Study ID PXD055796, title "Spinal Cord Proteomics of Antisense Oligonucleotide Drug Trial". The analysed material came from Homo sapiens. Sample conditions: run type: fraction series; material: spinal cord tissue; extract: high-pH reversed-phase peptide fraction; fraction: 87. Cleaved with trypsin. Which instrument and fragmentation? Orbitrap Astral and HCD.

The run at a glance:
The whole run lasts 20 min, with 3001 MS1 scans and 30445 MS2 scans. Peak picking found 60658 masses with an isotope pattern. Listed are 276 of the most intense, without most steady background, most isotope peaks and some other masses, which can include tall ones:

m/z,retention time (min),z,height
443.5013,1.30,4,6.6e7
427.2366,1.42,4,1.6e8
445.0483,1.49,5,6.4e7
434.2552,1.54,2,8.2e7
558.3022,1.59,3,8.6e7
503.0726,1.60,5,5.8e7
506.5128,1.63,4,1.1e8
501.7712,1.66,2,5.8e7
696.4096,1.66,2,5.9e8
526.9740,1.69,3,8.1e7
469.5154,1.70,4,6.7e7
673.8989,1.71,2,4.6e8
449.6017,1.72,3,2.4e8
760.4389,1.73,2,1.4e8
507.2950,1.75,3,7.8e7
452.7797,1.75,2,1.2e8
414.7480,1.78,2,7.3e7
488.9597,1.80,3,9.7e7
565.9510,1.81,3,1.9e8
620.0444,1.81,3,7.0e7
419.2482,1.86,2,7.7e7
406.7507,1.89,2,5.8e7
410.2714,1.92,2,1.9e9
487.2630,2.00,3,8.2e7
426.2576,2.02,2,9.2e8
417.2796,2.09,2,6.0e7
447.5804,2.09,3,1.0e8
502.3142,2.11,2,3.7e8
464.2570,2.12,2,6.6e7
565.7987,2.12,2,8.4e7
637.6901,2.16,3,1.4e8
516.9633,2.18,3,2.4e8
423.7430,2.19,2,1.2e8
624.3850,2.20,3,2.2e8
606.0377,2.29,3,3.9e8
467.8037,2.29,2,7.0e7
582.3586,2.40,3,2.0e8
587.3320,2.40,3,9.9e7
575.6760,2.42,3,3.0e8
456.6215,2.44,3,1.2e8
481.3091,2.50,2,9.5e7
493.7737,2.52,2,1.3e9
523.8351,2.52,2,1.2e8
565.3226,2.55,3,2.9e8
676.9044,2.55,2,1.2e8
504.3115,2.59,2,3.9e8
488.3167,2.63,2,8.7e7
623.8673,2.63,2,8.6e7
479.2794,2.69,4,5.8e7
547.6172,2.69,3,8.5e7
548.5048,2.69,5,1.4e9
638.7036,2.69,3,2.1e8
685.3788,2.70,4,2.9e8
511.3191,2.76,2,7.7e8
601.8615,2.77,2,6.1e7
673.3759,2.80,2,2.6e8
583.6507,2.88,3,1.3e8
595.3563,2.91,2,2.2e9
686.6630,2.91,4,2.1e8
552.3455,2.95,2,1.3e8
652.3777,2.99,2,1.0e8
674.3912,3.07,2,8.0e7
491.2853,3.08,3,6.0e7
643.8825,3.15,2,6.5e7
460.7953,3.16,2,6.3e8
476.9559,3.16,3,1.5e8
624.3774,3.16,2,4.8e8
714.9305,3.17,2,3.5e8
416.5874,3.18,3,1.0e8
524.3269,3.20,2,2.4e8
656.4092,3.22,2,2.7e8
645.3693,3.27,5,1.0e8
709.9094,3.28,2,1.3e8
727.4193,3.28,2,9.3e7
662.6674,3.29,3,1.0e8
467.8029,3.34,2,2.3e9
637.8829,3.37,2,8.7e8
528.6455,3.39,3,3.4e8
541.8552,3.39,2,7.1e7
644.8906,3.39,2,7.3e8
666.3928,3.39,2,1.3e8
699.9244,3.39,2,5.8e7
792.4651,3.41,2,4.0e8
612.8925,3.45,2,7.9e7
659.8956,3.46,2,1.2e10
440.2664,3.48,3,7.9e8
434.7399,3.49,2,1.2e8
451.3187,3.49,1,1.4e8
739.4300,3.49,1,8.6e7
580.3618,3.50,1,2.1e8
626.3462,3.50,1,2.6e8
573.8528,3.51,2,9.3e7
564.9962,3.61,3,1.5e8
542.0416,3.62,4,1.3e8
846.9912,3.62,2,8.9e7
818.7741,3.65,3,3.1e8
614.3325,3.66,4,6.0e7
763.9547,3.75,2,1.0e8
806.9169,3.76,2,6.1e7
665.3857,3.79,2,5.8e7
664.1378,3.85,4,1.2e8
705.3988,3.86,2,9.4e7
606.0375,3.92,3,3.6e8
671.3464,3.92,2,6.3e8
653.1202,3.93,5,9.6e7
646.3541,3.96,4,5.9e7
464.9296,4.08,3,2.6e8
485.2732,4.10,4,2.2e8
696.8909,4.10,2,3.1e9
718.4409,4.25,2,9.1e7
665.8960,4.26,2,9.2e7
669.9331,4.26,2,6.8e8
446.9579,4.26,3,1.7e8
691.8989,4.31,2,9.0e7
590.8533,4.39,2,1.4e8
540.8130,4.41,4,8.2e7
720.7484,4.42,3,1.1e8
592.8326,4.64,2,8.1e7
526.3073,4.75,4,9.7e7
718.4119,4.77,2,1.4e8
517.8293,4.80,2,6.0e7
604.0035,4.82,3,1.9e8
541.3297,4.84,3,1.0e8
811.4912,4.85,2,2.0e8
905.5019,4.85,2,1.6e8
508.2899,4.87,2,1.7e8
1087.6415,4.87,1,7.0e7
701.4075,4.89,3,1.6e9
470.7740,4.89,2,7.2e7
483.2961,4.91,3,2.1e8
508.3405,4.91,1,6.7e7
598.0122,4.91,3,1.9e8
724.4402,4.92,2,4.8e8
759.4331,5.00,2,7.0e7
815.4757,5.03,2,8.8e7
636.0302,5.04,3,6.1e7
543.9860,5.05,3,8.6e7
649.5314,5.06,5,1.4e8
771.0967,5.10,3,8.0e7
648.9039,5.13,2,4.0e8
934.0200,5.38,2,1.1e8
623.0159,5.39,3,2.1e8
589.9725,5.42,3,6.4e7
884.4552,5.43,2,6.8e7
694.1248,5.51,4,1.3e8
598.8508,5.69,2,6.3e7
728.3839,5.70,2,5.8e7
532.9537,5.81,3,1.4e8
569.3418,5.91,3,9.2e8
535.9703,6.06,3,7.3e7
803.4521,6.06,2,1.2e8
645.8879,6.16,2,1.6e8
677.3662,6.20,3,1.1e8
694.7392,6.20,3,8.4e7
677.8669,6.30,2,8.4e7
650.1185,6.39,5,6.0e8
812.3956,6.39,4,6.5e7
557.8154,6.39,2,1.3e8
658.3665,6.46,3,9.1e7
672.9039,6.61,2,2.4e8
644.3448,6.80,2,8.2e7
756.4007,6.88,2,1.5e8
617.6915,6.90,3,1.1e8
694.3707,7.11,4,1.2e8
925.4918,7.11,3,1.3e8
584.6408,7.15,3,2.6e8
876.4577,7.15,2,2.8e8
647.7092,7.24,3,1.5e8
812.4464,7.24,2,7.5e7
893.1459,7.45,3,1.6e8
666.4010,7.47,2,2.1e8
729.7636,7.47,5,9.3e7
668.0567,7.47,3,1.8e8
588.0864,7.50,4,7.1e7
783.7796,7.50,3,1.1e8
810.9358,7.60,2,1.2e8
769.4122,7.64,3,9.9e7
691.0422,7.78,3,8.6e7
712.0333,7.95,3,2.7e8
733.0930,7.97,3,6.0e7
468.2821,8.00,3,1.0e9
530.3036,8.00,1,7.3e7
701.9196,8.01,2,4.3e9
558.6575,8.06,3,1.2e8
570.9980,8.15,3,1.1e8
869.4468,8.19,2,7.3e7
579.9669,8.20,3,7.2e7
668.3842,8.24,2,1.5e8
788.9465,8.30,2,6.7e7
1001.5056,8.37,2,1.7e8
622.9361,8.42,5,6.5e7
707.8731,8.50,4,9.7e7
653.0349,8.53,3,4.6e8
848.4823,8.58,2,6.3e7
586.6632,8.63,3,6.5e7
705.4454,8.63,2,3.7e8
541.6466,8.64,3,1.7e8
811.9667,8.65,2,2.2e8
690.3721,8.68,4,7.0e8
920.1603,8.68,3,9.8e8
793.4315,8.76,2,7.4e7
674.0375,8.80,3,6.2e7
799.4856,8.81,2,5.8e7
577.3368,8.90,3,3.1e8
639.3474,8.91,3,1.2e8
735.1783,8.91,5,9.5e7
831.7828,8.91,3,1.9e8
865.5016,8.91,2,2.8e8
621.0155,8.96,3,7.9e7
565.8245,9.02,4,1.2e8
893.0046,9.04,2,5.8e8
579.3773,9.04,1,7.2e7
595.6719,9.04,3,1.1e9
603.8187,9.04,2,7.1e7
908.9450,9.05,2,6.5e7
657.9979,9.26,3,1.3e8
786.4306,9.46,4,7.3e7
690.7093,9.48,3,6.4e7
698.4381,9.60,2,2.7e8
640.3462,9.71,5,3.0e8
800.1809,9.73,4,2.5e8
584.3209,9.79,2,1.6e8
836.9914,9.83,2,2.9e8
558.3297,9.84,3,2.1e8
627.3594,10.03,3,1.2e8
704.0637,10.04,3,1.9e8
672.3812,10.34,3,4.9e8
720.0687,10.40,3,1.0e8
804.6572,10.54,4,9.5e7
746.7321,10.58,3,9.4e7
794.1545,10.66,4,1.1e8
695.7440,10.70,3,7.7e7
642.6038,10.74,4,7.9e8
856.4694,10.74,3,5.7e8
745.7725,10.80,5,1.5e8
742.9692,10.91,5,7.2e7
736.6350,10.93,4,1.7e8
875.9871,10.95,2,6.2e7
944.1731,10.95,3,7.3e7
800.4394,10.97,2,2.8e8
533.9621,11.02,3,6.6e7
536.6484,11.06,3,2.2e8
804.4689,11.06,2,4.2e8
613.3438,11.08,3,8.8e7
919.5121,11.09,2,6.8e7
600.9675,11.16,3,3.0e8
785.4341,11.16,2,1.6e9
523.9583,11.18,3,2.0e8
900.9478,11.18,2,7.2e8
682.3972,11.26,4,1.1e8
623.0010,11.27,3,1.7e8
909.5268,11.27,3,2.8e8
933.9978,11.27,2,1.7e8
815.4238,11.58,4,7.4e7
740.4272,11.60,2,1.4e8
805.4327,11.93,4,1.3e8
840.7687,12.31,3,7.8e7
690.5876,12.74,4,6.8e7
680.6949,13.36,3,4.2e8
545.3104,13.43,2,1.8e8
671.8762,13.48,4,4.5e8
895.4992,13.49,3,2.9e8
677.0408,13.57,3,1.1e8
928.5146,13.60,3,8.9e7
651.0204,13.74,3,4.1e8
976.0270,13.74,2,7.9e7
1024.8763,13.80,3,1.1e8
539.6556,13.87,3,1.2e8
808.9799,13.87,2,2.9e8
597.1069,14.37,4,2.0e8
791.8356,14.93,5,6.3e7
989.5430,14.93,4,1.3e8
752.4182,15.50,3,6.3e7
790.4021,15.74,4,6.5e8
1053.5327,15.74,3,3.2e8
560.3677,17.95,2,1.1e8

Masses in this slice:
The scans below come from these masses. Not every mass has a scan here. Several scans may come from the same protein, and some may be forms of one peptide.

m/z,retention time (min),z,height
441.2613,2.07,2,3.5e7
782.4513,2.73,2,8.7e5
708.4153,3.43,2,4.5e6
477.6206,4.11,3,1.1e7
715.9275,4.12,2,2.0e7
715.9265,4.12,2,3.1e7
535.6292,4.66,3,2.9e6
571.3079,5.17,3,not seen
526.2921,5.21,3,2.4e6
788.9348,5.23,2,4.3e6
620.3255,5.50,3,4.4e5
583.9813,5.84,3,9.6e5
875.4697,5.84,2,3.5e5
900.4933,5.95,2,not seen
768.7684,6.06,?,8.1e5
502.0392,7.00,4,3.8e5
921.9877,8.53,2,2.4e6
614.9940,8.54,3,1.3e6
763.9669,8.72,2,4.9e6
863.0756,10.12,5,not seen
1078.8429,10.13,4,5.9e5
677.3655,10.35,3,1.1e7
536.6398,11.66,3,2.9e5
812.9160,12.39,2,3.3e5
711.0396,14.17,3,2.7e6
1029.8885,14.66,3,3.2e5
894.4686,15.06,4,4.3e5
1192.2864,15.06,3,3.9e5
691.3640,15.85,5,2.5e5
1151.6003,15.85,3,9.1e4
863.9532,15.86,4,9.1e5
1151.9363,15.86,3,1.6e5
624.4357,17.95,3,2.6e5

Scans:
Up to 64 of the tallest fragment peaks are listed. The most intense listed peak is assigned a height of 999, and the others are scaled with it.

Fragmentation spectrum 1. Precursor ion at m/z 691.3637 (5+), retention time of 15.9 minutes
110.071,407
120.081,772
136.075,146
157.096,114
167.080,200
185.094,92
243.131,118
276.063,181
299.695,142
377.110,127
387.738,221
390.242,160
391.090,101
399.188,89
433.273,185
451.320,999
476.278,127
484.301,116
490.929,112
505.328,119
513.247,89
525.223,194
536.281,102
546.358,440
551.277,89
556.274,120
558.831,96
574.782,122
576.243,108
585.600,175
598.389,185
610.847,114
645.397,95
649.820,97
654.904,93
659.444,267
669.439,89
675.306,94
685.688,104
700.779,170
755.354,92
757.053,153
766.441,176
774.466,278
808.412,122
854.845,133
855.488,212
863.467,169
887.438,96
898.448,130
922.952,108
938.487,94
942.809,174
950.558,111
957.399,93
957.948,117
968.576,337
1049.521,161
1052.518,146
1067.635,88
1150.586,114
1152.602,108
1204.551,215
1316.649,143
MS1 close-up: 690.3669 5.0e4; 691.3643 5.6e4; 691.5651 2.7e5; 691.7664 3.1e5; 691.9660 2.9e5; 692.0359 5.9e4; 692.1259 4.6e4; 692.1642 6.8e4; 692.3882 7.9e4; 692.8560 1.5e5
Ranking:
1. [+304.2071]-QLLDC[+57.0215]DTPSVDLEMIDVHVLADAFK[+304.2071], confident
From: Phosphatidylinositol 3-kinase regulatory subunit alpha (PIK3R1, P27986)
Ions assigned:
110.071 imm. H
120.081 imm. F
157.096 int. PS-CO
167.080 int. PS-H2O
185.094 int. PS
243.131 int. LE
276.063 int. DC[+57.0215]
299.695 y2²⁺
377.110 int. C[+57.0215]DT
391.090 int. DC[+57.0215]D
399.188 int. PSVD
433.273 b1
451.320 y1
476.278 y6-NH3²⁺
546.358 b2
598.389 y2
659.444 b3
766.441 y11²⁺
774.466 b4
855.488 y5
950.558 y6-H2O
968.576 y6
1049.521 b6
1067.635 y7
1150.586 b7
1316.649 b9-H2O

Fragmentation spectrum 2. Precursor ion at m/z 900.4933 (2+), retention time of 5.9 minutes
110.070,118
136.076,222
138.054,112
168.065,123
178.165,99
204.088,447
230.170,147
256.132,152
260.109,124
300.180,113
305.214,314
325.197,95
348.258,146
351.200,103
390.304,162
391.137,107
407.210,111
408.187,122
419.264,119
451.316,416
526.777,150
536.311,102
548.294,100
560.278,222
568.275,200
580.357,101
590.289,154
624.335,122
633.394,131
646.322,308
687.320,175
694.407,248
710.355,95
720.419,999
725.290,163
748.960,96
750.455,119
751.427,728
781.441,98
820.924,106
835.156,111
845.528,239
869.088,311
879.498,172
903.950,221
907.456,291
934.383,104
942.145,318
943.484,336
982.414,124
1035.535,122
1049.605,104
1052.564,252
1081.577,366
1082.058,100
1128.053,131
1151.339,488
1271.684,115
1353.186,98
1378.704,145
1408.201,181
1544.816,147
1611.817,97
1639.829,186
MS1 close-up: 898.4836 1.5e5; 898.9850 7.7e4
Ranking:
1. [+304.2071]-LFEGAGSNPGDK[+304.2071], likely
From: V-type proton ATPase subunit d 1 (ATP6V0D1, P61421), if the peptide is right
Ions assigned:
305.214 tag ion
390.304 a1
451.316 y1
694.407 b3
720.419 y4
751.427 b4

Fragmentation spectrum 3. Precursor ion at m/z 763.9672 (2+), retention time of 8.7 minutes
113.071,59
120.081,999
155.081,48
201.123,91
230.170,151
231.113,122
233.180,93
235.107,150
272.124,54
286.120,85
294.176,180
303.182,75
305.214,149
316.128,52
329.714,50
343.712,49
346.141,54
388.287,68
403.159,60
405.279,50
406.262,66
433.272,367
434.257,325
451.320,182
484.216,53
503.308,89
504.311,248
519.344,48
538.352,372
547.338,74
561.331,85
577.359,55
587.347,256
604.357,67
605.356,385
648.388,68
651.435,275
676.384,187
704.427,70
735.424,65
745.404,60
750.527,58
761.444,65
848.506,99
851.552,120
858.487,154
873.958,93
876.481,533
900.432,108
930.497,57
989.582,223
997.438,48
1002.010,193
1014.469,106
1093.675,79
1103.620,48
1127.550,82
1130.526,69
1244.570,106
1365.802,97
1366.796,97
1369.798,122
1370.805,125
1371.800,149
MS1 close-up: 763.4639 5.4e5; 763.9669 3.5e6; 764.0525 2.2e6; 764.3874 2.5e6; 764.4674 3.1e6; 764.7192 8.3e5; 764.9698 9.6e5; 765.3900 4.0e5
Ranking:
1. [+304.2071]-ELESIISK[+304.2071], confident
From: ADP-ribosyl cyclase/cyclic ADP-ribose hydrolase 1 (CD38, P28907)
Ions assigned:
305.214 tag ion
406.262 a1
434.257 b1
451.320 y1
519.344 a2
538.352 y2
547.338 b2
648.388 a3
651.435 y3
676.384 b3
745.404 b4-H2O
851.552 y5
858.487 b5-H2O
989.582 b6
1093.675 y7

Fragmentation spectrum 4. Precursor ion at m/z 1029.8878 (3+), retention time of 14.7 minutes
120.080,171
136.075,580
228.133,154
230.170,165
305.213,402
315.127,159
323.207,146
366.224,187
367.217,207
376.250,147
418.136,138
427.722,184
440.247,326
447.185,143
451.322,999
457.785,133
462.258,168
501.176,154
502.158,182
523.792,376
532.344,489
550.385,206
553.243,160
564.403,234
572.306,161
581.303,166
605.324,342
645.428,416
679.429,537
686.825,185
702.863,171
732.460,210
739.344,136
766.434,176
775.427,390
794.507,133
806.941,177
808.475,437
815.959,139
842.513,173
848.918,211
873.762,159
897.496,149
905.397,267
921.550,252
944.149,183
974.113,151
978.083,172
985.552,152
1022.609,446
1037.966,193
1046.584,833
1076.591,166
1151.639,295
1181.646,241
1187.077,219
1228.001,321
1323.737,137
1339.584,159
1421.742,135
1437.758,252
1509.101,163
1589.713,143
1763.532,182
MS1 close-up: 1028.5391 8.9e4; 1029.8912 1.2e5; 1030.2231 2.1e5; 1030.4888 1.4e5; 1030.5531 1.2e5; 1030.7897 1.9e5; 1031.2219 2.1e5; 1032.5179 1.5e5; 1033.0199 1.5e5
Ranking:
1. [+304.2071]-AGVLSQADYLNLVQC[+57.0215]ETLEDLK[+304.2071], confident
From: V-type proton ATPase subunit d 1 (ATP6V0D1, P61421)
Ions assigned:
136.075 imm. Y
305.213 tag ion
376.250 b1
451.322 y1
532.344 b3
564.403 y2
645.428 b4
679.429 y3
732.460 b5
808.475 y4
842.513 b6-H2O
921.550 y5
1022.609 y6
1046.584 b8
1151.639 y7
1421.742 y9-H2O

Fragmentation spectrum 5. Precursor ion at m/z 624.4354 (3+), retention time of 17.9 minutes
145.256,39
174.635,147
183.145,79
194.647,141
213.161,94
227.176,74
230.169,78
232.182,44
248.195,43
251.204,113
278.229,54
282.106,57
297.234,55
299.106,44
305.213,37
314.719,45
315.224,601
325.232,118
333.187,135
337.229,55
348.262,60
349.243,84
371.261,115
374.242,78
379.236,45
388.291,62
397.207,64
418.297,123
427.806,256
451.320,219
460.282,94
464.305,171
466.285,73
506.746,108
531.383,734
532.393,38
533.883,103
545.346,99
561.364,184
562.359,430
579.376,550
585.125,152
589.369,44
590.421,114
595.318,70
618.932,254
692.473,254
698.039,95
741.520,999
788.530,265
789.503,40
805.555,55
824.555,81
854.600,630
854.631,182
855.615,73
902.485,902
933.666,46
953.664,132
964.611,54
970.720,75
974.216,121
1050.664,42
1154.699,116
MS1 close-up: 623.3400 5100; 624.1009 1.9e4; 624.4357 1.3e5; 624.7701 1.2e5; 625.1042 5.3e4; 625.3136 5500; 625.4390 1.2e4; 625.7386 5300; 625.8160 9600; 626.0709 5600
Ranking:
1. [+304.2071]-LIPIIVLLLQK[+304.2071], confident
From: Unconventional myosin-Ig (MYO1G, B0I1T2)
Ions assigned:
213.161 int. IV
227.176 int. II
305.213 tag ion
418.297 b1
451.320 y1
531.383 b2
561.364 y2-H2O
562.359 y2-NH3
579.376 y2
692.473 y3
741.520 b4
788.530 y4-NH3
805.555 y4
854.600 b5
953.664 b6

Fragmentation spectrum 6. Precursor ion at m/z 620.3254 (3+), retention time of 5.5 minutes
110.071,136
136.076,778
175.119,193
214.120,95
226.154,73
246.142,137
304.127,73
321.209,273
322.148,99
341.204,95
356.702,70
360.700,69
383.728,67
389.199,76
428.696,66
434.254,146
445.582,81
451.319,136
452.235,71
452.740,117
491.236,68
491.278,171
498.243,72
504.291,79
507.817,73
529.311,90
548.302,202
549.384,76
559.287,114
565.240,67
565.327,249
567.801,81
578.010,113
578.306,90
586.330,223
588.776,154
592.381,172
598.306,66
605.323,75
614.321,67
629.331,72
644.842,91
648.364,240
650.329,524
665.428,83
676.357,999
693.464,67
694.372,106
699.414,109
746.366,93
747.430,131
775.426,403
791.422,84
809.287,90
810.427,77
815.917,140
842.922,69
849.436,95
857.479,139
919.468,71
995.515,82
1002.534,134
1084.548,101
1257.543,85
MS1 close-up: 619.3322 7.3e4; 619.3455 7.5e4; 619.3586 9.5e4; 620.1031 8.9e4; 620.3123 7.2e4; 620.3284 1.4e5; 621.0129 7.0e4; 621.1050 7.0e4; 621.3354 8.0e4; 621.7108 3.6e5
Ranking:
1. [+304.2071]-EGGQVYGTLGGM[+15.9949]LTR, confident
From: Proteasome subunit beta type-9 (PSMB9, P28065)
Ions assigned:
136.076 imm. Y
175.119 y1
434.254 b1
452.235 y9-H2O²⁺
491.278 b2
529.311 y5-CH4SO
548.302 b3
586.330 y6-CH4SO
614.321 prec-H2O³⁺
648.364 a4
650.329 y6
676.357 b4
699.414 y7-CH4SO
747.430 a5
775.426 b5
857.479 y9-CH4SO
995.515 b7
1084.548 y10

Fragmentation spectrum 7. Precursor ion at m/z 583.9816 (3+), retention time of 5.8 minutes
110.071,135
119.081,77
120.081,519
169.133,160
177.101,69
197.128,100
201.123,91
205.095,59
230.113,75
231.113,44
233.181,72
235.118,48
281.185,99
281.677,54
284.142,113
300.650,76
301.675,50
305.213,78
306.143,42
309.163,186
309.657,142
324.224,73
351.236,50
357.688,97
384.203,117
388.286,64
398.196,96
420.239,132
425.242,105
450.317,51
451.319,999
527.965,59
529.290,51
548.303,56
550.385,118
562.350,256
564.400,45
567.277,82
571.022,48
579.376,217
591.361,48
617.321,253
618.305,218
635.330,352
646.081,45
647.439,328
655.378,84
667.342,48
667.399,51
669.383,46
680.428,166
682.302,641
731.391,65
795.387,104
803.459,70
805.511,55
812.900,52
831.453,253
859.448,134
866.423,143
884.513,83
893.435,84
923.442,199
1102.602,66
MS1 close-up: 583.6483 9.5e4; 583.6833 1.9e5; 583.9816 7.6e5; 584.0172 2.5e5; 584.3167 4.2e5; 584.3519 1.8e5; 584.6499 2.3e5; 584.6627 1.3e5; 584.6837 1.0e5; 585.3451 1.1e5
Ranking:
1. [+304.2071]-DM[+15.9949]DIAGFTQK[+304.2071], confident
From: Unconventional myosin-XVIIIa (MYO18A, Q92614)
Ions assigned:
120.081 imm. F
177.101 int. GF-CO
205.095 int. GF
230.113 int. TQ
281.677 y2-NH3²⁺
305.213 tag ion
306.143 int. GFT
420.239 b1
451.319 y1
562.350 y2-NH3
567.277 b2
579.376 y2
618.305 b3-CH4SO
680.428 y3
682.302 b3
731.391 b4-CH4SO
795.387 b4
859.448 b6-CH4SO
866.423 b5
884.513 y5
923.442 b6
Probably mixed in: [+304.2071]-NESPVISAPVK[+304.2071], charge 3, m/z 583.68; its peaks: b2 548.303, y2 550.385, b3 635.330, y3 647.439, y5 805.511, b5 831.453, b8 1102.602

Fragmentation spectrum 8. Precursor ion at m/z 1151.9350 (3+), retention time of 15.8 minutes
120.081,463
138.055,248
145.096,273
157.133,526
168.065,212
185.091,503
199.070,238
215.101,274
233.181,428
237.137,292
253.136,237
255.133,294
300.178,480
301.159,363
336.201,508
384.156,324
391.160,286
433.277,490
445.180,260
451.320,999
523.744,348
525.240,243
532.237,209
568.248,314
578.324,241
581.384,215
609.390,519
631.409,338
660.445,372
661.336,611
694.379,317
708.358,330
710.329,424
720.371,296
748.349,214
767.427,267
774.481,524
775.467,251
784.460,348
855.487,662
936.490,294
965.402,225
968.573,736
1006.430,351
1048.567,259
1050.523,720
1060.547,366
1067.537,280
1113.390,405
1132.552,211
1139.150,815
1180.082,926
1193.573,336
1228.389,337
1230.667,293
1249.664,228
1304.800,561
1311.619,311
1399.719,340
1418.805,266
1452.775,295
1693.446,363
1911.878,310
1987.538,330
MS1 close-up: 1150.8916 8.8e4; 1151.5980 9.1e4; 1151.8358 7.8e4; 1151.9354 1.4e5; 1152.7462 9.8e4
Ranking:
1. [+304.2071]-QLLDC[+57.0215]DTPSVDLEMIDVHVLADAFK[+304.2071] picked at isotope +1, probable
From: Phosphatidylinositol 3-kinase regulatory subunit alpha (PIK3R1, P27986)
Ions assigned:
120.081 imm. F
433.277 b1
451.320 y1
767.427 y4-NH3
774.481 b4
784.460 y4
855.487 y5
968.573 y6
1132.552 b7-H2O
1193.573 b18²⁺
1418.805 y10

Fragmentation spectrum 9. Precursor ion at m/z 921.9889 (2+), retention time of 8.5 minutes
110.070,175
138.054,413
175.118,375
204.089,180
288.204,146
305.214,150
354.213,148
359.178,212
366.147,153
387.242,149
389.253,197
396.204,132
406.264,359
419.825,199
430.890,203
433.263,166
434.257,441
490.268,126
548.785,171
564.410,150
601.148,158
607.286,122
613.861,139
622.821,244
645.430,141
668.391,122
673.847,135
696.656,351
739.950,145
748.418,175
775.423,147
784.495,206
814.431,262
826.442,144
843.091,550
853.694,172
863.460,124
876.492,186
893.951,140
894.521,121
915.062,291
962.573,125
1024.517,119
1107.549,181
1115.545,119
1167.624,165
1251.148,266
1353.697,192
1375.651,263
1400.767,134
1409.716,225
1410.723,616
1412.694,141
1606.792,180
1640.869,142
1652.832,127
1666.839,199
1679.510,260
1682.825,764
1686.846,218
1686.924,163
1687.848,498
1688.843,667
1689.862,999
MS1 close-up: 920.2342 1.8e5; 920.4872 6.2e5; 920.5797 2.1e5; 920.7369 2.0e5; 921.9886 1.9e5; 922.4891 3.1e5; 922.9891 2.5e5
Against scan 6, the neutral mass is about 15.99 Da lighter. Recurring here: that scan's b1, b5 and y1.
Ranking:
1. [+304.2071]-EGGQVYGTLGGMLTR, probable
From: Proteasome subunit beta type-9 (PSMB9, P28065)
Ions assigned:
175.118 y1
305.214 tag ion
389.253 y3
406.264 a1
434.257 b1
775.423 b5
1167.624 y11
1409.716 y14

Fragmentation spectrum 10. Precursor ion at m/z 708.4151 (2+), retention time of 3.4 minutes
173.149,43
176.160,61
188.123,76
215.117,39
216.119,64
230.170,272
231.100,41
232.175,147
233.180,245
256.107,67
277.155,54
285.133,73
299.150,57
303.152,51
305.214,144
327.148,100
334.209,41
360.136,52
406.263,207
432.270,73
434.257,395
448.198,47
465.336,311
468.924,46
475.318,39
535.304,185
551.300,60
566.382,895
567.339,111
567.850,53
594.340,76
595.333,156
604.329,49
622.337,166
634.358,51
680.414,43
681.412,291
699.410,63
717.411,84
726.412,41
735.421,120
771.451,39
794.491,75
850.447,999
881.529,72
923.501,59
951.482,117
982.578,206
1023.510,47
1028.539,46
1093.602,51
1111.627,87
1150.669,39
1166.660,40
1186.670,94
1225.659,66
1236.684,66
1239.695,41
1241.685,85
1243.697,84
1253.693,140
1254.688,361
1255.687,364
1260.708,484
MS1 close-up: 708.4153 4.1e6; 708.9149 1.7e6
Ranking:
1. [+304.2071]-ETTVETK[+304.2071], likely
From: Proteoglycan 4 (PRG4, Q92954), if the peptide is right
Ions assigned:
305.214 tag ion
406.263 a1
434.257 b1
535.304 b2
681.412 y3
699.410 prec-H2O²⁺
717.411 b4-H2O
735.421 b4
881.529 y5
982.578 y6

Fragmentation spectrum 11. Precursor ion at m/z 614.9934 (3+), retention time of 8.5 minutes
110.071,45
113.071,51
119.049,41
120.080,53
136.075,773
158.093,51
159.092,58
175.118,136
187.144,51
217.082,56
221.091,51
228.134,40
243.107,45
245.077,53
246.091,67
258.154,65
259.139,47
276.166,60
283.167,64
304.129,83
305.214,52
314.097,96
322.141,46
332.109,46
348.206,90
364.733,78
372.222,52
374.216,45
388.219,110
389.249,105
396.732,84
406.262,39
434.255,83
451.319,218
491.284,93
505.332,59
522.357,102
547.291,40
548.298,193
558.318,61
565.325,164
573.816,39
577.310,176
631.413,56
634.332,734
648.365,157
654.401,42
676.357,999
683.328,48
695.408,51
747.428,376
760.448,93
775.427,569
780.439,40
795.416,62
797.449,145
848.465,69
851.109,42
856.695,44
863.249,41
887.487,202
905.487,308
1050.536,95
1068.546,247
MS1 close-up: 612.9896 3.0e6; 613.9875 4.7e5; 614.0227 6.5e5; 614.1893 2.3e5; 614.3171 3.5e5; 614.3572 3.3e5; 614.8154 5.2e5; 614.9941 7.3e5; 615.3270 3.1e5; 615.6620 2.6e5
Same neutral mass as scan 9, at another charge and at about the same time. The peaks in common include scan 9's b1, b5, y1 and y3.
Ranking:
1. [+304.2071]-EGGQVYGTLGGMLTR, confident
From: Proteasome subunit beta type-9 (PSMB9, P28065)
Ions assigned:
136.075 imm. Y
158.093 y1-NH3
175.118 y1
221.091 int. YG
228.134 int. QV
243.107 int. GGQ
246.091 int. GGM
258.154 y2-H2O
259.139 y2-NH3
276.166 y2
304.129 int. YGT-H2O
305.214 tag ion
322.141 int. YGT
372.222 y3-NH3
374.216 y7²⁺
389.249 y3
406.262 a1
434.255 b1
491.284 b2
548.298 b3
577.310 y5
634.332 y6
648.365 a4
676.357 b4
747.428 a5
775.427 b5
848.465 y8
905.487 y9
1050.536 y10-H2O
1068.546 y10

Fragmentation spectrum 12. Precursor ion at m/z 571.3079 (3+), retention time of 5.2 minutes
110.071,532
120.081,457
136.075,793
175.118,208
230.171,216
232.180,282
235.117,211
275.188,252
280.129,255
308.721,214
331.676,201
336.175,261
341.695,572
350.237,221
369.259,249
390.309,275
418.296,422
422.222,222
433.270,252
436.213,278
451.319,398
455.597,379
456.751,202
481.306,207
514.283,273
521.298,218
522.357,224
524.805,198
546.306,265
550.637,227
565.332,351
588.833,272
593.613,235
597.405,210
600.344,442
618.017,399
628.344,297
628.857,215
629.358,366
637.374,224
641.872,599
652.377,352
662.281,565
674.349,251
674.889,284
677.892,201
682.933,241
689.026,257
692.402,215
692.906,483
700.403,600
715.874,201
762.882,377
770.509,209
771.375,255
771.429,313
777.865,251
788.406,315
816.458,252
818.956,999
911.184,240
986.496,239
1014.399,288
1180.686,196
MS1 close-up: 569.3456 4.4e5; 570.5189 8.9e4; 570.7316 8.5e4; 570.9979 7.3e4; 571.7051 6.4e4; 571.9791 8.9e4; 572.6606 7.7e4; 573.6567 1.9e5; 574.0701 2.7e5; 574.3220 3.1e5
Ranking: not identified

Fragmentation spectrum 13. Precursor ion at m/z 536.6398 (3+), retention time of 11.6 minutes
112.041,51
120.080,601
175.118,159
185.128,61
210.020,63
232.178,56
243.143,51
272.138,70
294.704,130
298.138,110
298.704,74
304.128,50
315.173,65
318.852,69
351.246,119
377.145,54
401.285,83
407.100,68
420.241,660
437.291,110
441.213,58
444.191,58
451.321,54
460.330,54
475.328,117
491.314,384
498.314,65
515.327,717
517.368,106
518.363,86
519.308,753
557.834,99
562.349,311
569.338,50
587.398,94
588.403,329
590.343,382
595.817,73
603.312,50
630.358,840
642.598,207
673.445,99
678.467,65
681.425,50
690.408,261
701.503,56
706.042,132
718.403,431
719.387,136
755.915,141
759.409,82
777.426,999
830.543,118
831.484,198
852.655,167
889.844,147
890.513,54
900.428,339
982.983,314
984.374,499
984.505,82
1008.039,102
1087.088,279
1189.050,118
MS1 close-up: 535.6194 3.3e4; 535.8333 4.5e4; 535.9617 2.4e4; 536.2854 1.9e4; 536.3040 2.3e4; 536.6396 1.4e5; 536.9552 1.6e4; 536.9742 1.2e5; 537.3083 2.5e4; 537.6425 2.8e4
Ranking:
1. [+304.2071]-DVAQIFN[+0.9840]NILR, confident
From: Calcium-binding protein 39 (CAB39, Q9Y376)
Ions assigned:
120.080 imm. F
175.118 y1
377.145 int. FN[+0.9840]N
401.285 y3
420.241 b1
491.314 a2
515.327 y4
519.308 b2
562.349 a3
590.343 b3
630.358 y5
690.408 a4
718.403 b4
777.426 y6
831.484 b5
890.513 y7

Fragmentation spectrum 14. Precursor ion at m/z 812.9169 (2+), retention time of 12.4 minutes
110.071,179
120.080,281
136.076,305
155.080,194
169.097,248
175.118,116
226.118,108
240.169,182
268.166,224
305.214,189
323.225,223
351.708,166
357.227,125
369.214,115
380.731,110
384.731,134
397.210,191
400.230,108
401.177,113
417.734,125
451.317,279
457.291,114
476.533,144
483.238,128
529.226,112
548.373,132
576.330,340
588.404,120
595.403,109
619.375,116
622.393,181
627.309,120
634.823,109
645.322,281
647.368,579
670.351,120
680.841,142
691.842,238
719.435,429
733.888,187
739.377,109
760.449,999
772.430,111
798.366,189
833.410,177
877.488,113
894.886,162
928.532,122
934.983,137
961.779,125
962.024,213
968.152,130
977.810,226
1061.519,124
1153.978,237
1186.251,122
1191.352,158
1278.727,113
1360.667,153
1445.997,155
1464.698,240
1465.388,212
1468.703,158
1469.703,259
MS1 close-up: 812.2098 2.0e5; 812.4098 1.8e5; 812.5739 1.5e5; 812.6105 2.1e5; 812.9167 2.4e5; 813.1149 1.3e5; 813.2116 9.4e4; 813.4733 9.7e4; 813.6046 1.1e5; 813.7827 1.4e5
Ranking: none found

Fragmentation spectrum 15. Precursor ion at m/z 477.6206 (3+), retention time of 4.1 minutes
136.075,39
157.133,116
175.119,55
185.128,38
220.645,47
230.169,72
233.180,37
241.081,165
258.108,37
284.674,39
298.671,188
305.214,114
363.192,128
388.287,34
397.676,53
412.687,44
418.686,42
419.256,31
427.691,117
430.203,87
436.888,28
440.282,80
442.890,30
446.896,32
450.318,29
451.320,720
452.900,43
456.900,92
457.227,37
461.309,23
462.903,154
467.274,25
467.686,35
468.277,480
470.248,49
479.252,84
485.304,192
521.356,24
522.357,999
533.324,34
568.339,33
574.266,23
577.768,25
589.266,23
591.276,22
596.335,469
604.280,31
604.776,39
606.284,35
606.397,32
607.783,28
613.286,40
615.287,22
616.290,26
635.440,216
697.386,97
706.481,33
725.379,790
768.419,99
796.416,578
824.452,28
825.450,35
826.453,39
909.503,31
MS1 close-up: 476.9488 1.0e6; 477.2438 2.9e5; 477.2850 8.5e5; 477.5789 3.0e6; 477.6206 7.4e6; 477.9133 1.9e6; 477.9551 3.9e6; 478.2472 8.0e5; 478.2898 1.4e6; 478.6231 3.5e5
Ranking:
1. [+304.2071]-YQEALAK[+304.2071], confident
From: Superoxide dismutase [Mn], mitochondrial (SOD2, P04179)
Ions assigned:
136.075 imm. Y
157.133 int. AL-CO
185.128 int. AL
258.108 int. QE
305.214 tag ion
440.282 a1
451.320 y1
468.277 b1
522.357 y2
568.339 a2
596.335 b2
635.440 y3
697.386 a3
706.481 y4
725.379 b3
768.419 a4
796.416 b4
909.503 b5

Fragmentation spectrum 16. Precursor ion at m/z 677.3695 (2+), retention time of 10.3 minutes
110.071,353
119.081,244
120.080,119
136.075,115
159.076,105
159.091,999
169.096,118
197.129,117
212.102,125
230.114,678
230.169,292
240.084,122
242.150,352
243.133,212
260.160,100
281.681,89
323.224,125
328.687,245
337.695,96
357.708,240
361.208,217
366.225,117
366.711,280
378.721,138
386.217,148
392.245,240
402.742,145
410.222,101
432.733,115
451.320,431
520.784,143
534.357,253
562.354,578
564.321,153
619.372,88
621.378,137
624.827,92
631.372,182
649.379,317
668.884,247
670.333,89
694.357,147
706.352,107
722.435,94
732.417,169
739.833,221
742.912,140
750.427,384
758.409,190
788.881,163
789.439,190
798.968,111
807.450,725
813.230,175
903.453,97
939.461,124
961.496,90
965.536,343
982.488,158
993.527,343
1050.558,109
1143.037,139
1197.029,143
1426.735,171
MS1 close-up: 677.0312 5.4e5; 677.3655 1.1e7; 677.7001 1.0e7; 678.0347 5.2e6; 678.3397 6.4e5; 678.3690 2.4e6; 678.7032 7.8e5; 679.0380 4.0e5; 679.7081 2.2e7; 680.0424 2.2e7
Ranking:
1. [+304.2071]-SGLSTGWTQL, confident
From: Alpha-1B-glycoprotein (A1BG, P04217)
Ions assigned:
159.091 imm. W
242.150 y2-H2O
243.133 y2-NH3
260.160 y2
361.208 y3
392.245 b1
534.357 a3
562.354 b3
631.372 b4-H2O
649.379 b4
722.435 a5
732.417 b5-H2O
750.427 b5
789.439 b6-H2O
807.450 b6
965.536 a7
993.527 b7

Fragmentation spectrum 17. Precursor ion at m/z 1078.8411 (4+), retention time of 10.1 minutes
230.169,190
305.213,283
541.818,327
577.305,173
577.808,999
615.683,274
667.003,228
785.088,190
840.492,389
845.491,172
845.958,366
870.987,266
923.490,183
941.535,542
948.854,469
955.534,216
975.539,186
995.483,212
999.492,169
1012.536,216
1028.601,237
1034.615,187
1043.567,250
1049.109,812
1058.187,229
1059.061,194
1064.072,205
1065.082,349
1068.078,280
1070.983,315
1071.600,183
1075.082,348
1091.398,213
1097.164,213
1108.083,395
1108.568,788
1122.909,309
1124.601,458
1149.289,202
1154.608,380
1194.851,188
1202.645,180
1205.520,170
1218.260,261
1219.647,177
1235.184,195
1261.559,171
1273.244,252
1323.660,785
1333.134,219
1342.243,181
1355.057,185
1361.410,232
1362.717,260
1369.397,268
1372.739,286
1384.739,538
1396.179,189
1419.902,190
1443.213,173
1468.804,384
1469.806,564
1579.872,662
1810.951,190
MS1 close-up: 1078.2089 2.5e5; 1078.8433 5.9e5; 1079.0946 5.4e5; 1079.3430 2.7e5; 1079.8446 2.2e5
Ranking:
1. [+304.2071]-ETPGRPPDPTGAPLPGPTGDPVK[+304.2071]PTSLETPSAPLLSR picked at isotope +1, possible
From: Patatin-like phospholipase domain-containing protein 6 (PNPLA6, Q8IY17), if the peptide is right
Ions assigned:
305.213 tag ion
577.808 b8²⁺
840.492 y8
845.491 b5
845.958 b14²⁺
941.535 y9
1043.567 b26³⁺
1049.109 y17²⁺
1108.083 b20²⁺
1154.608 b8
1468.804 y14
1469.806 y14 13C

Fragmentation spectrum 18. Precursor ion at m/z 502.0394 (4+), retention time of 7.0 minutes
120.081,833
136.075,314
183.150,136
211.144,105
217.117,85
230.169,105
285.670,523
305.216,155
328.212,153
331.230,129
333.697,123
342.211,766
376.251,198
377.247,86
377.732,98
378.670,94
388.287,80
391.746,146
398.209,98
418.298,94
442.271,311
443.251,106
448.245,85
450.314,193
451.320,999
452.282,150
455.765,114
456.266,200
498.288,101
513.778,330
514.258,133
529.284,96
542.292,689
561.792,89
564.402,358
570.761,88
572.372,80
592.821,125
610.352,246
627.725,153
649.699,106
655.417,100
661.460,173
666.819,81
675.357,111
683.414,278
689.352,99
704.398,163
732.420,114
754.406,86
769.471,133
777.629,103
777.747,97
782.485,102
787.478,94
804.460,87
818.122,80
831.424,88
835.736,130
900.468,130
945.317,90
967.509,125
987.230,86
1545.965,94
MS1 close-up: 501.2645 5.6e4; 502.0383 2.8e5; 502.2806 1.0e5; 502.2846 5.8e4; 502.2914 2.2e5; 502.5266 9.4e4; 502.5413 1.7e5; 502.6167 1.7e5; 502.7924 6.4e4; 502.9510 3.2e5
Ranking:
1. [+304.2071]-HQLVEDGFNPLK[+304.2071], confident
From: Long-chain fatty acid transport protein 6 (SLC27A6, Q9Y2P4)
Ions assigned:
120.081 imm. F
183.150 int. PL-CO
211.144 int. PL
285.670 b2²⁺
305.216 tag ion
331.230 y3²⁺
333.697 b3-NH3²⁺
342.211 b3²⁺
391.746 b4²⁺
442.271 b1
451.320 y1
456.266 b5²⁺
513.778 b6²⁺
542.292 b7²⁺
564.402 y2
655.417 a3
661.460 y3
683.414 b3
782.485 b4

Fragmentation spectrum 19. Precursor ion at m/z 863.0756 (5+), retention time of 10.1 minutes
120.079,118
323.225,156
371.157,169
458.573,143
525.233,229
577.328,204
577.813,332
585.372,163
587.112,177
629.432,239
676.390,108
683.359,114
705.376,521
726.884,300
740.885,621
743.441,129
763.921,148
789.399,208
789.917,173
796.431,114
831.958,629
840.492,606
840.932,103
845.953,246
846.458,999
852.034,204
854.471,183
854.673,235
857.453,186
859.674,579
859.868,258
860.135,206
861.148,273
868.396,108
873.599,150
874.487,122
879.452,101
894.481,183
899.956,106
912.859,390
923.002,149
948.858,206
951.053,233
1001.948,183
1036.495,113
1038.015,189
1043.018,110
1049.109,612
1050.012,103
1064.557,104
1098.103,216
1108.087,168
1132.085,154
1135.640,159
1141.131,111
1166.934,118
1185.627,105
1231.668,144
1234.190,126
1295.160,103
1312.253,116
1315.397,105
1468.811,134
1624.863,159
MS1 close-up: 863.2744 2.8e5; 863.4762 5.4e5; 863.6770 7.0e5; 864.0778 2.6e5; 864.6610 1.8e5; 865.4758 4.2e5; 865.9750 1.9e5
Ranking:
1. [+304.2071]-ETPGRPPDPTGAPLPGPTGDPVK[+304.2071]PTSLETPSAPLLSR, probable
From: Patatin-like phospholipase domain-containing protein 6 (PNPLA6, Q8IY17)
Ions assigned:
371.157 int. DPTG
525.233 int. PGPTGD
577.813 b8²⁺
585.372 y5
629.432 int. PVK[+304.2071]
705.376 b11²⁺
740.885 b12²⁺
743.441 y7
840.492 y8
845.953 b14²⁺
859.674 prec-NH3⁵⁺
859.868 prec-NH3⁵⁺ 13C
874.487 y23³⁺
894.481 b15²⁺
923.002 b16²⁺
951.053 y15²⁺
1049.109 y17²⁺
1098.103 y18-NH3²⁺
1108.087 b20²⁺
1234.190 y21²⁺
1468.811 y14

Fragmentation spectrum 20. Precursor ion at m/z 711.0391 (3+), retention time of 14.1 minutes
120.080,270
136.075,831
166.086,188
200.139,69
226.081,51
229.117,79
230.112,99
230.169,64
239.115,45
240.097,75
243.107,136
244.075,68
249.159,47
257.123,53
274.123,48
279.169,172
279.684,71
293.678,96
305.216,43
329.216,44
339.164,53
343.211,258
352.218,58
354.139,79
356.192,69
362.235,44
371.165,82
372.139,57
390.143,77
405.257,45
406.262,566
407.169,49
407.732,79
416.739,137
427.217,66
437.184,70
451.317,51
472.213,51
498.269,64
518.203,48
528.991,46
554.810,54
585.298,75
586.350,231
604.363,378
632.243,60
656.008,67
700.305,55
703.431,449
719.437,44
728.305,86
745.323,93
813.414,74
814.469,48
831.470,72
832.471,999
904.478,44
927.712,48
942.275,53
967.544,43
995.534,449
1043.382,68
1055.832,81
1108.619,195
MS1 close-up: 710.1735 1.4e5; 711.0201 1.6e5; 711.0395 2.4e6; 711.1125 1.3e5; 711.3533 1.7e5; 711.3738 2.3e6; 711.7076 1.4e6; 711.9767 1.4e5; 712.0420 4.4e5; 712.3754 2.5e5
Ranking:
1. [+304.2071]-TPTVEYIC[+57.0215]TQQNILF, confident
From: Calcium-binding protein 39 (CAB39, Q9Y376)
Ions assigned:
120.080 imm. F
136.075 imm. Y
166.086 y1
229.117 int. VE
230.112 int. TQ
243.107 int. QN
257.123 int. QQ
274.123 int. IC[+57.0215]
279.169 y2
305.216 tag ion
356.192 int. QNI
371.165 int. QQN
390.143 int. C[+57.0215]TQ
406.262 b1
427.217 int. PTVE
437.184 int. YIC[+57.0215]
472.213 int. TQQN
518.203 int. C[+57.0215]TQQ
586.350 b3-H2O
604.363 b3
703.431 b4
832.471 b5
967.544 a6
995.534 b6
1108.619 b7

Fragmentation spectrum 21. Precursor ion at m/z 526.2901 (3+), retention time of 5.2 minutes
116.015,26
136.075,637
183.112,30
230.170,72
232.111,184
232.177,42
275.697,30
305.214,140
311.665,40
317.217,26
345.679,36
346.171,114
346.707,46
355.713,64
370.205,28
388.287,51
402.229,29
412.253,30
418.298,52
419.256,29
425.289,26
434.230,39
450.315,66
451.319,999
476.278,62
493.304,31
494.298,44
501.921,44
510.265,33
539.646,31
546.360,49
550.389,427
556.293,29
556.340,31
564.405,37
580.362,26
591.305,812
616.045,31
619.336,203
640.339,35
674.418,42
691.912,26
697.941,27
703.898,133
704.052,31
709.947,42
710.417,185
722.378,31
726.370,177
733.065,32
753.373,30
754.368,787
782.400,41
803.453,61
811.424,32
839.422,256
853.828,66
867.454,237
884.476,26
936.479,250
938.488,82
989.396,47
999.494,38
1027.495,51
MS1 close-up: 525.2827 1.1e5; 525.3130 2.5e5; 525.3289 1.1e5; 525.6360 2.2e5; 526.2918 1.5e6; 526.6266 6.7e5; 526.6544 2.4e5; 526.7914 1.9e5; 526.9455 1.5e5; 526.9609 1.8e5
Ranking:
1. [+304.2071]-NGDYLC[+57.0215]VK[+304.2071], confident
From: Eukaryotic translation initiation factor 3 subunit B (EIF3B, P55884)
Ions assigned:
136.075 imm. Y
275.697 y2²⁺
305.214 tag ion
355.713 y3²⁺
412.253 y4²⁺
419.256 b1
451.319 y1
476.278 b2
550.389 y2
591.305 b3
710.417 y3
726.370 a4
754.368 b4
867.454 b5

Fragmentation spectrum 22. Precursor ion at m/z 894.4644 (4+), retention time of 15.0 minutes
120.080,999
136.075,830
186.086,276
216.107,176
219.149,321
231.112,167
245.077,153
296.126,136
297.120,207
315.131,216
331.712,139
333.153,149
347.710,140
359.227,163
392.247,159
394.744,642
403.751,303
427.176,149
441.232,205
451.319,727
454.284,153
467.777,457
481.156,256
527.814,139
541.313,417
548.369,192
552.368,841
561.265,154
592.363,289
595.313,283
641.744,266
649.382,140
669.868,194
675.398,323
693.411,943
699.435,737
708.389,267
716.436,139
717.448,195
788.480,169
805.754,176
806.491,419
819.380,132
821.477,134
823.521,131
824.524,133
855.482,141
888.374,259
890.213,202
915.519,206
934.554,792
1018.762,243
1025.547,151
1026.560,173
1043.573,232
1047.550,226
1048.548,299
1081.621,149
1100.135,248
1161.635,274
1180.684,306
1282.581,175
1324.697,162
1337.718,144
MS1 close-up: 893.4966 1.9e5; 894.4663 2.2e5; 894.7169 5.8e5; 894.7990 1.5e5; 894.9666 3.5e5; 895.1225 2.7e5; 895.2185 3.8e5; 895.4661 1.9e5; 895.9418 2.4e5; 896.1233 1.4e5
Ranking:
1. [+304.2071]-SSLTIQFVEGQFVDSYDPTIENTFTK[+304.2071], probable
From: GTP-binding protein Rheb (RHEB, Q15382)
Ions assigned:
120.080 imm. F
136.075 imm. Y
186.086 int. GQ
297.120 int. EGQ-H2O
315.131 int. EGQ
333.153 int. GQF
392.247 b1
441.232 int. PTIE
451.319 y1
481.156 int. DSYD
552.368 y2
592.363 b3
675.398 b4-H2O
693.411 b4
699.435 y3
788.480 b5-H2O
806.491 b5
890.213 prec-NH3⁴⁺
934.554 b6
1043.573 y6
1081.621 b7
1180.684 b8
1337.718 y9-NH3

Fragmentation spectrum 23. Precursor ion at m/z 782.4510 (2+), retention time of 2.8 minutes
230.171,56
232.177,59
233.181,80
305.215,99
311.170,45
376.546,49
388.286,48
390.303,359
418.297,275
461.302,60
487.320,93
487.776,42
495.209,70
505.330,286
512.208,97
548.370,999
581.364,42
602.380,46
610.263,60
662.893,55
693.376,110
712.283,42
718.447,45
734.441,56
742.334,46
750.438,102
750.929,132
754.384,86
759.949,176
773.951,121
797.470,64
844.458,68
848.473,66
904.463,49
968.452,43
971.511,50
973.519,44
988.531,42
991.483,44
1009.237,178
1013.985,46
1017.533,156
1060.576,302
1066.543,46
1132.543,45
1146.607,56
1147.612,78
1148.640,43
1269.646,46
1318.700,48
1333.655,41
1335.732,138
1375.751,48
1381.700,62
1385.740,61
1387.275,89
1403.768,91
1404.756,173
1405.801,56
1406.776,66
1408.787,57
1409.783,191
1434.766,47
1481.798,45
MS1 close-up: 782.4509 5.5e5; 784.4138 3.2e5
Ranking:
1. [+304.2071]-LSPNGGGEPK[+304.2071], confident
From: Superoxide dismutase [Mn], mitochondrial (SOD2, P04179)
Ions assigned:
305.215 tag ion
390.303 a1
418.297 b1
487.320 b2-H2O
505.330 b2
512.208 int. PNGGGE
548.370 y2
602.380 b3
734.441 y4
773.951 prec-NH3²⁺
848.473 y6
1146.607 y9
1147.612 y9 13C

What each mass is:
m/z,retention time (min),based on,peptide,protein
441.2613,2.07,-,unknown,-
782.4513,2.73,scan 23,[+304.2071]-LSPNGGGEPK[+304.2071],SOD2
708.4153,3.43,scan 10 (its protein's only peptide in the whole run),[+304.2071]-ETTVETK[+304.2071] (uncertain),"PRG4, if the peptide is right (rests on one peptide)"
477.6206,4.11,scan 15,[+304.2071]-YQEALAK[+304.2071],SOD2
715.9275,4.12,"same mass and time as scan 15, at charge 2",[+304.2071]-YQEALAK[+304.2071],SOD2
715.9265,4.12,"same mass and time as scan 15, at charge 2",[+304.2071]-YQEALAK[+304.2071],SOD2
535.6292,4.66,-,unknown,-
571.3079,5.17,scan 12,unknown,-
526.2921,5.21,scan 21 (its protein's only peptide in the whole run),[+304.2071]-NGDYLC[+57.0215]VK[+304.2071],EIF3B (rests on one peptide)
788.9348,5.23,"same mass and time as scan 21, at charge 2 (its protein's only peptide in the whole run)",[+304.2071]-NGDYLC[+57.0215]VK[+304.2071],EIF3B (rests on one peptide)
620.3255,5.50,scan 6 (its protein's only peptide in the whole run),[+304.2071]-EGGQVYGTLGGM[+15.9949]LTR,PSMB9 (rests on one peptide)
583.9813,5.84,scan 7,[+304.2071]-DM[+15.9949]DIAGFTQK[+304.2071],MYO18A
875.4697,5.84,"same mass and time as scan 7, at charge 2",[+304.2071]-DM[+15.9949]DIAGFTQK[+304.2071],MYO18A
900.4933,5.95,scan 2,[+304.2071]-LFEGAGSNPGDK[+304.2071] (uncertain),"ATP6V0D1, if the peptide is right"
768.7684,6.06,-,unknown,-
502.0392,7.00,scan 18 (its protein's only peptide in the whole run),[+304.2071]-HQLVEDGFNPLK[+304.2071],SLC27A6 (rests on one peptide)
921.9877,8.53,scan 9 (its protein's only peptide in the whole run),[+304.2071]-EGGQVYGTLGGMLTR,PSMB9 (rests on one peptide)
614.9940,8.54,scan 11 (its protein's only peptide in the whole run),[+304.2071]-EGGQVYGTLGGMLTR,PSMB9 (rests on one peptide)
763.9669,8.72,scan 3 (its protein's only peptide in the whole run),[+304.2071]-ELESIISK[+304.2071],CD38 (rests on one peptide)
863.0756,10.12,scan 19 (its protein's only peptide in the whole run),[+304.2071]-ETPGRPPDPTGAPLPGPTGDPVK[+304.2071]PTSLETPSAPLLSR,PNPLA6 (rests on one peptide)
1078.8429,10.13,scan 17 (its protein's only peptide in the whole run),[+304.2071]-ETPGRPPDPTGAPLPGPTGDPVK[+304.2071]PTSLETPSAPLLSR picked at isotope +1 (uncertain),"PNPLA6, if the peptide is right (rests on one peptide)"
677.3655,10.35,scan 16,[+304.2071]-SGLSTGWTQL,A1BG
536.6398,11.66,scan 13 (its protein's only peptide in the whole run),[+304.2071]-DVAQIFN[+0.9840]NILR,CAB39 (rests on one peptide)
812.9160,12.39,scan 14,unknown,-
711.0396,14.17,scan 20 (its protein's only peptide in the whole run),[+304.2071]-TPTVEYIC[+57.0215]TQQNILF,CAB39 (rests on one peptide)
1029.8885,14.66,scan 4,[+304.2071]-AGVLSQADYLNLVQC[+57.0215]ETLEDLK[+304.2071],ATP6V0D1
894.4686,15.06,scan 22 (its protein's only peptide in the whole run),[+304.2071]-SSLTIQFVEGQFVDSYDPTIENTFTK[+304.2071],RHEB (rests on one peptide)
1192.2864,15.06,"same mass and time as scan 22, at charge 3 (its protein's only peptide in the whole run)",[+304.2071]-SSLTIQFVEGQFVDSYDPTIENTFTK[+304.2071],RHEB (rests on one peptide)
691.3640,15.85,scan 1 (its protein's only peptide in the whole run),[+304.2071]-QLLDC[+57.0215]DTPSVDLEMIDVHVLADAFK[+304.2071],PIK3R1 (rests on one peptide)
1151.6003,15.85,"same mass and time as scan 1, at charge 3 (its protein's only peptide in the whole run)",[+304.2071]-QLLDC[+57.0215]DTPSVDLEMIDVHVLADAFK[+304.2071],PIK3R1 (rests on one peptide)
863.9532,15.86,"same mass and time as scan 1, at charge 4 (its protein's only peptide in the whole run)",[+304.2071]-QLLDC[+57.0215]DTPSVDLEMIDVHVLADAFK[+304.2071],PIK3R1 (rests on one peptide)
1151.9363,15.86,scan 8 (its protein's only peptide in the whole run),[+304.2071]-QLLDC[+57.0215]DTPSVDLEMIDVHVLADAFK[+304.2071] picked at isotope +1,PIK3R1 (rests on one peptide)
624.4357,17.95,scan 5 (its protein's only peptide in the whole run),[+304.2071]-LIPIIVLLLQK[+304.2071],MYO1G (rests on one peptide)

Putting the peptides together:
- Scans 13 and 20: 2 peptides of Calcium-binding protein 39 (CAB39, Q9Y376). These scans cover residues 97-107 and 114-128 of its 341 residues.
- Scans 15 and 23: 2 peptides of Superoxide dismutase [Mn], mitochondrial (SOD2, P04179). These scans cover residues 69-75 and 105-114 of its 222 residues.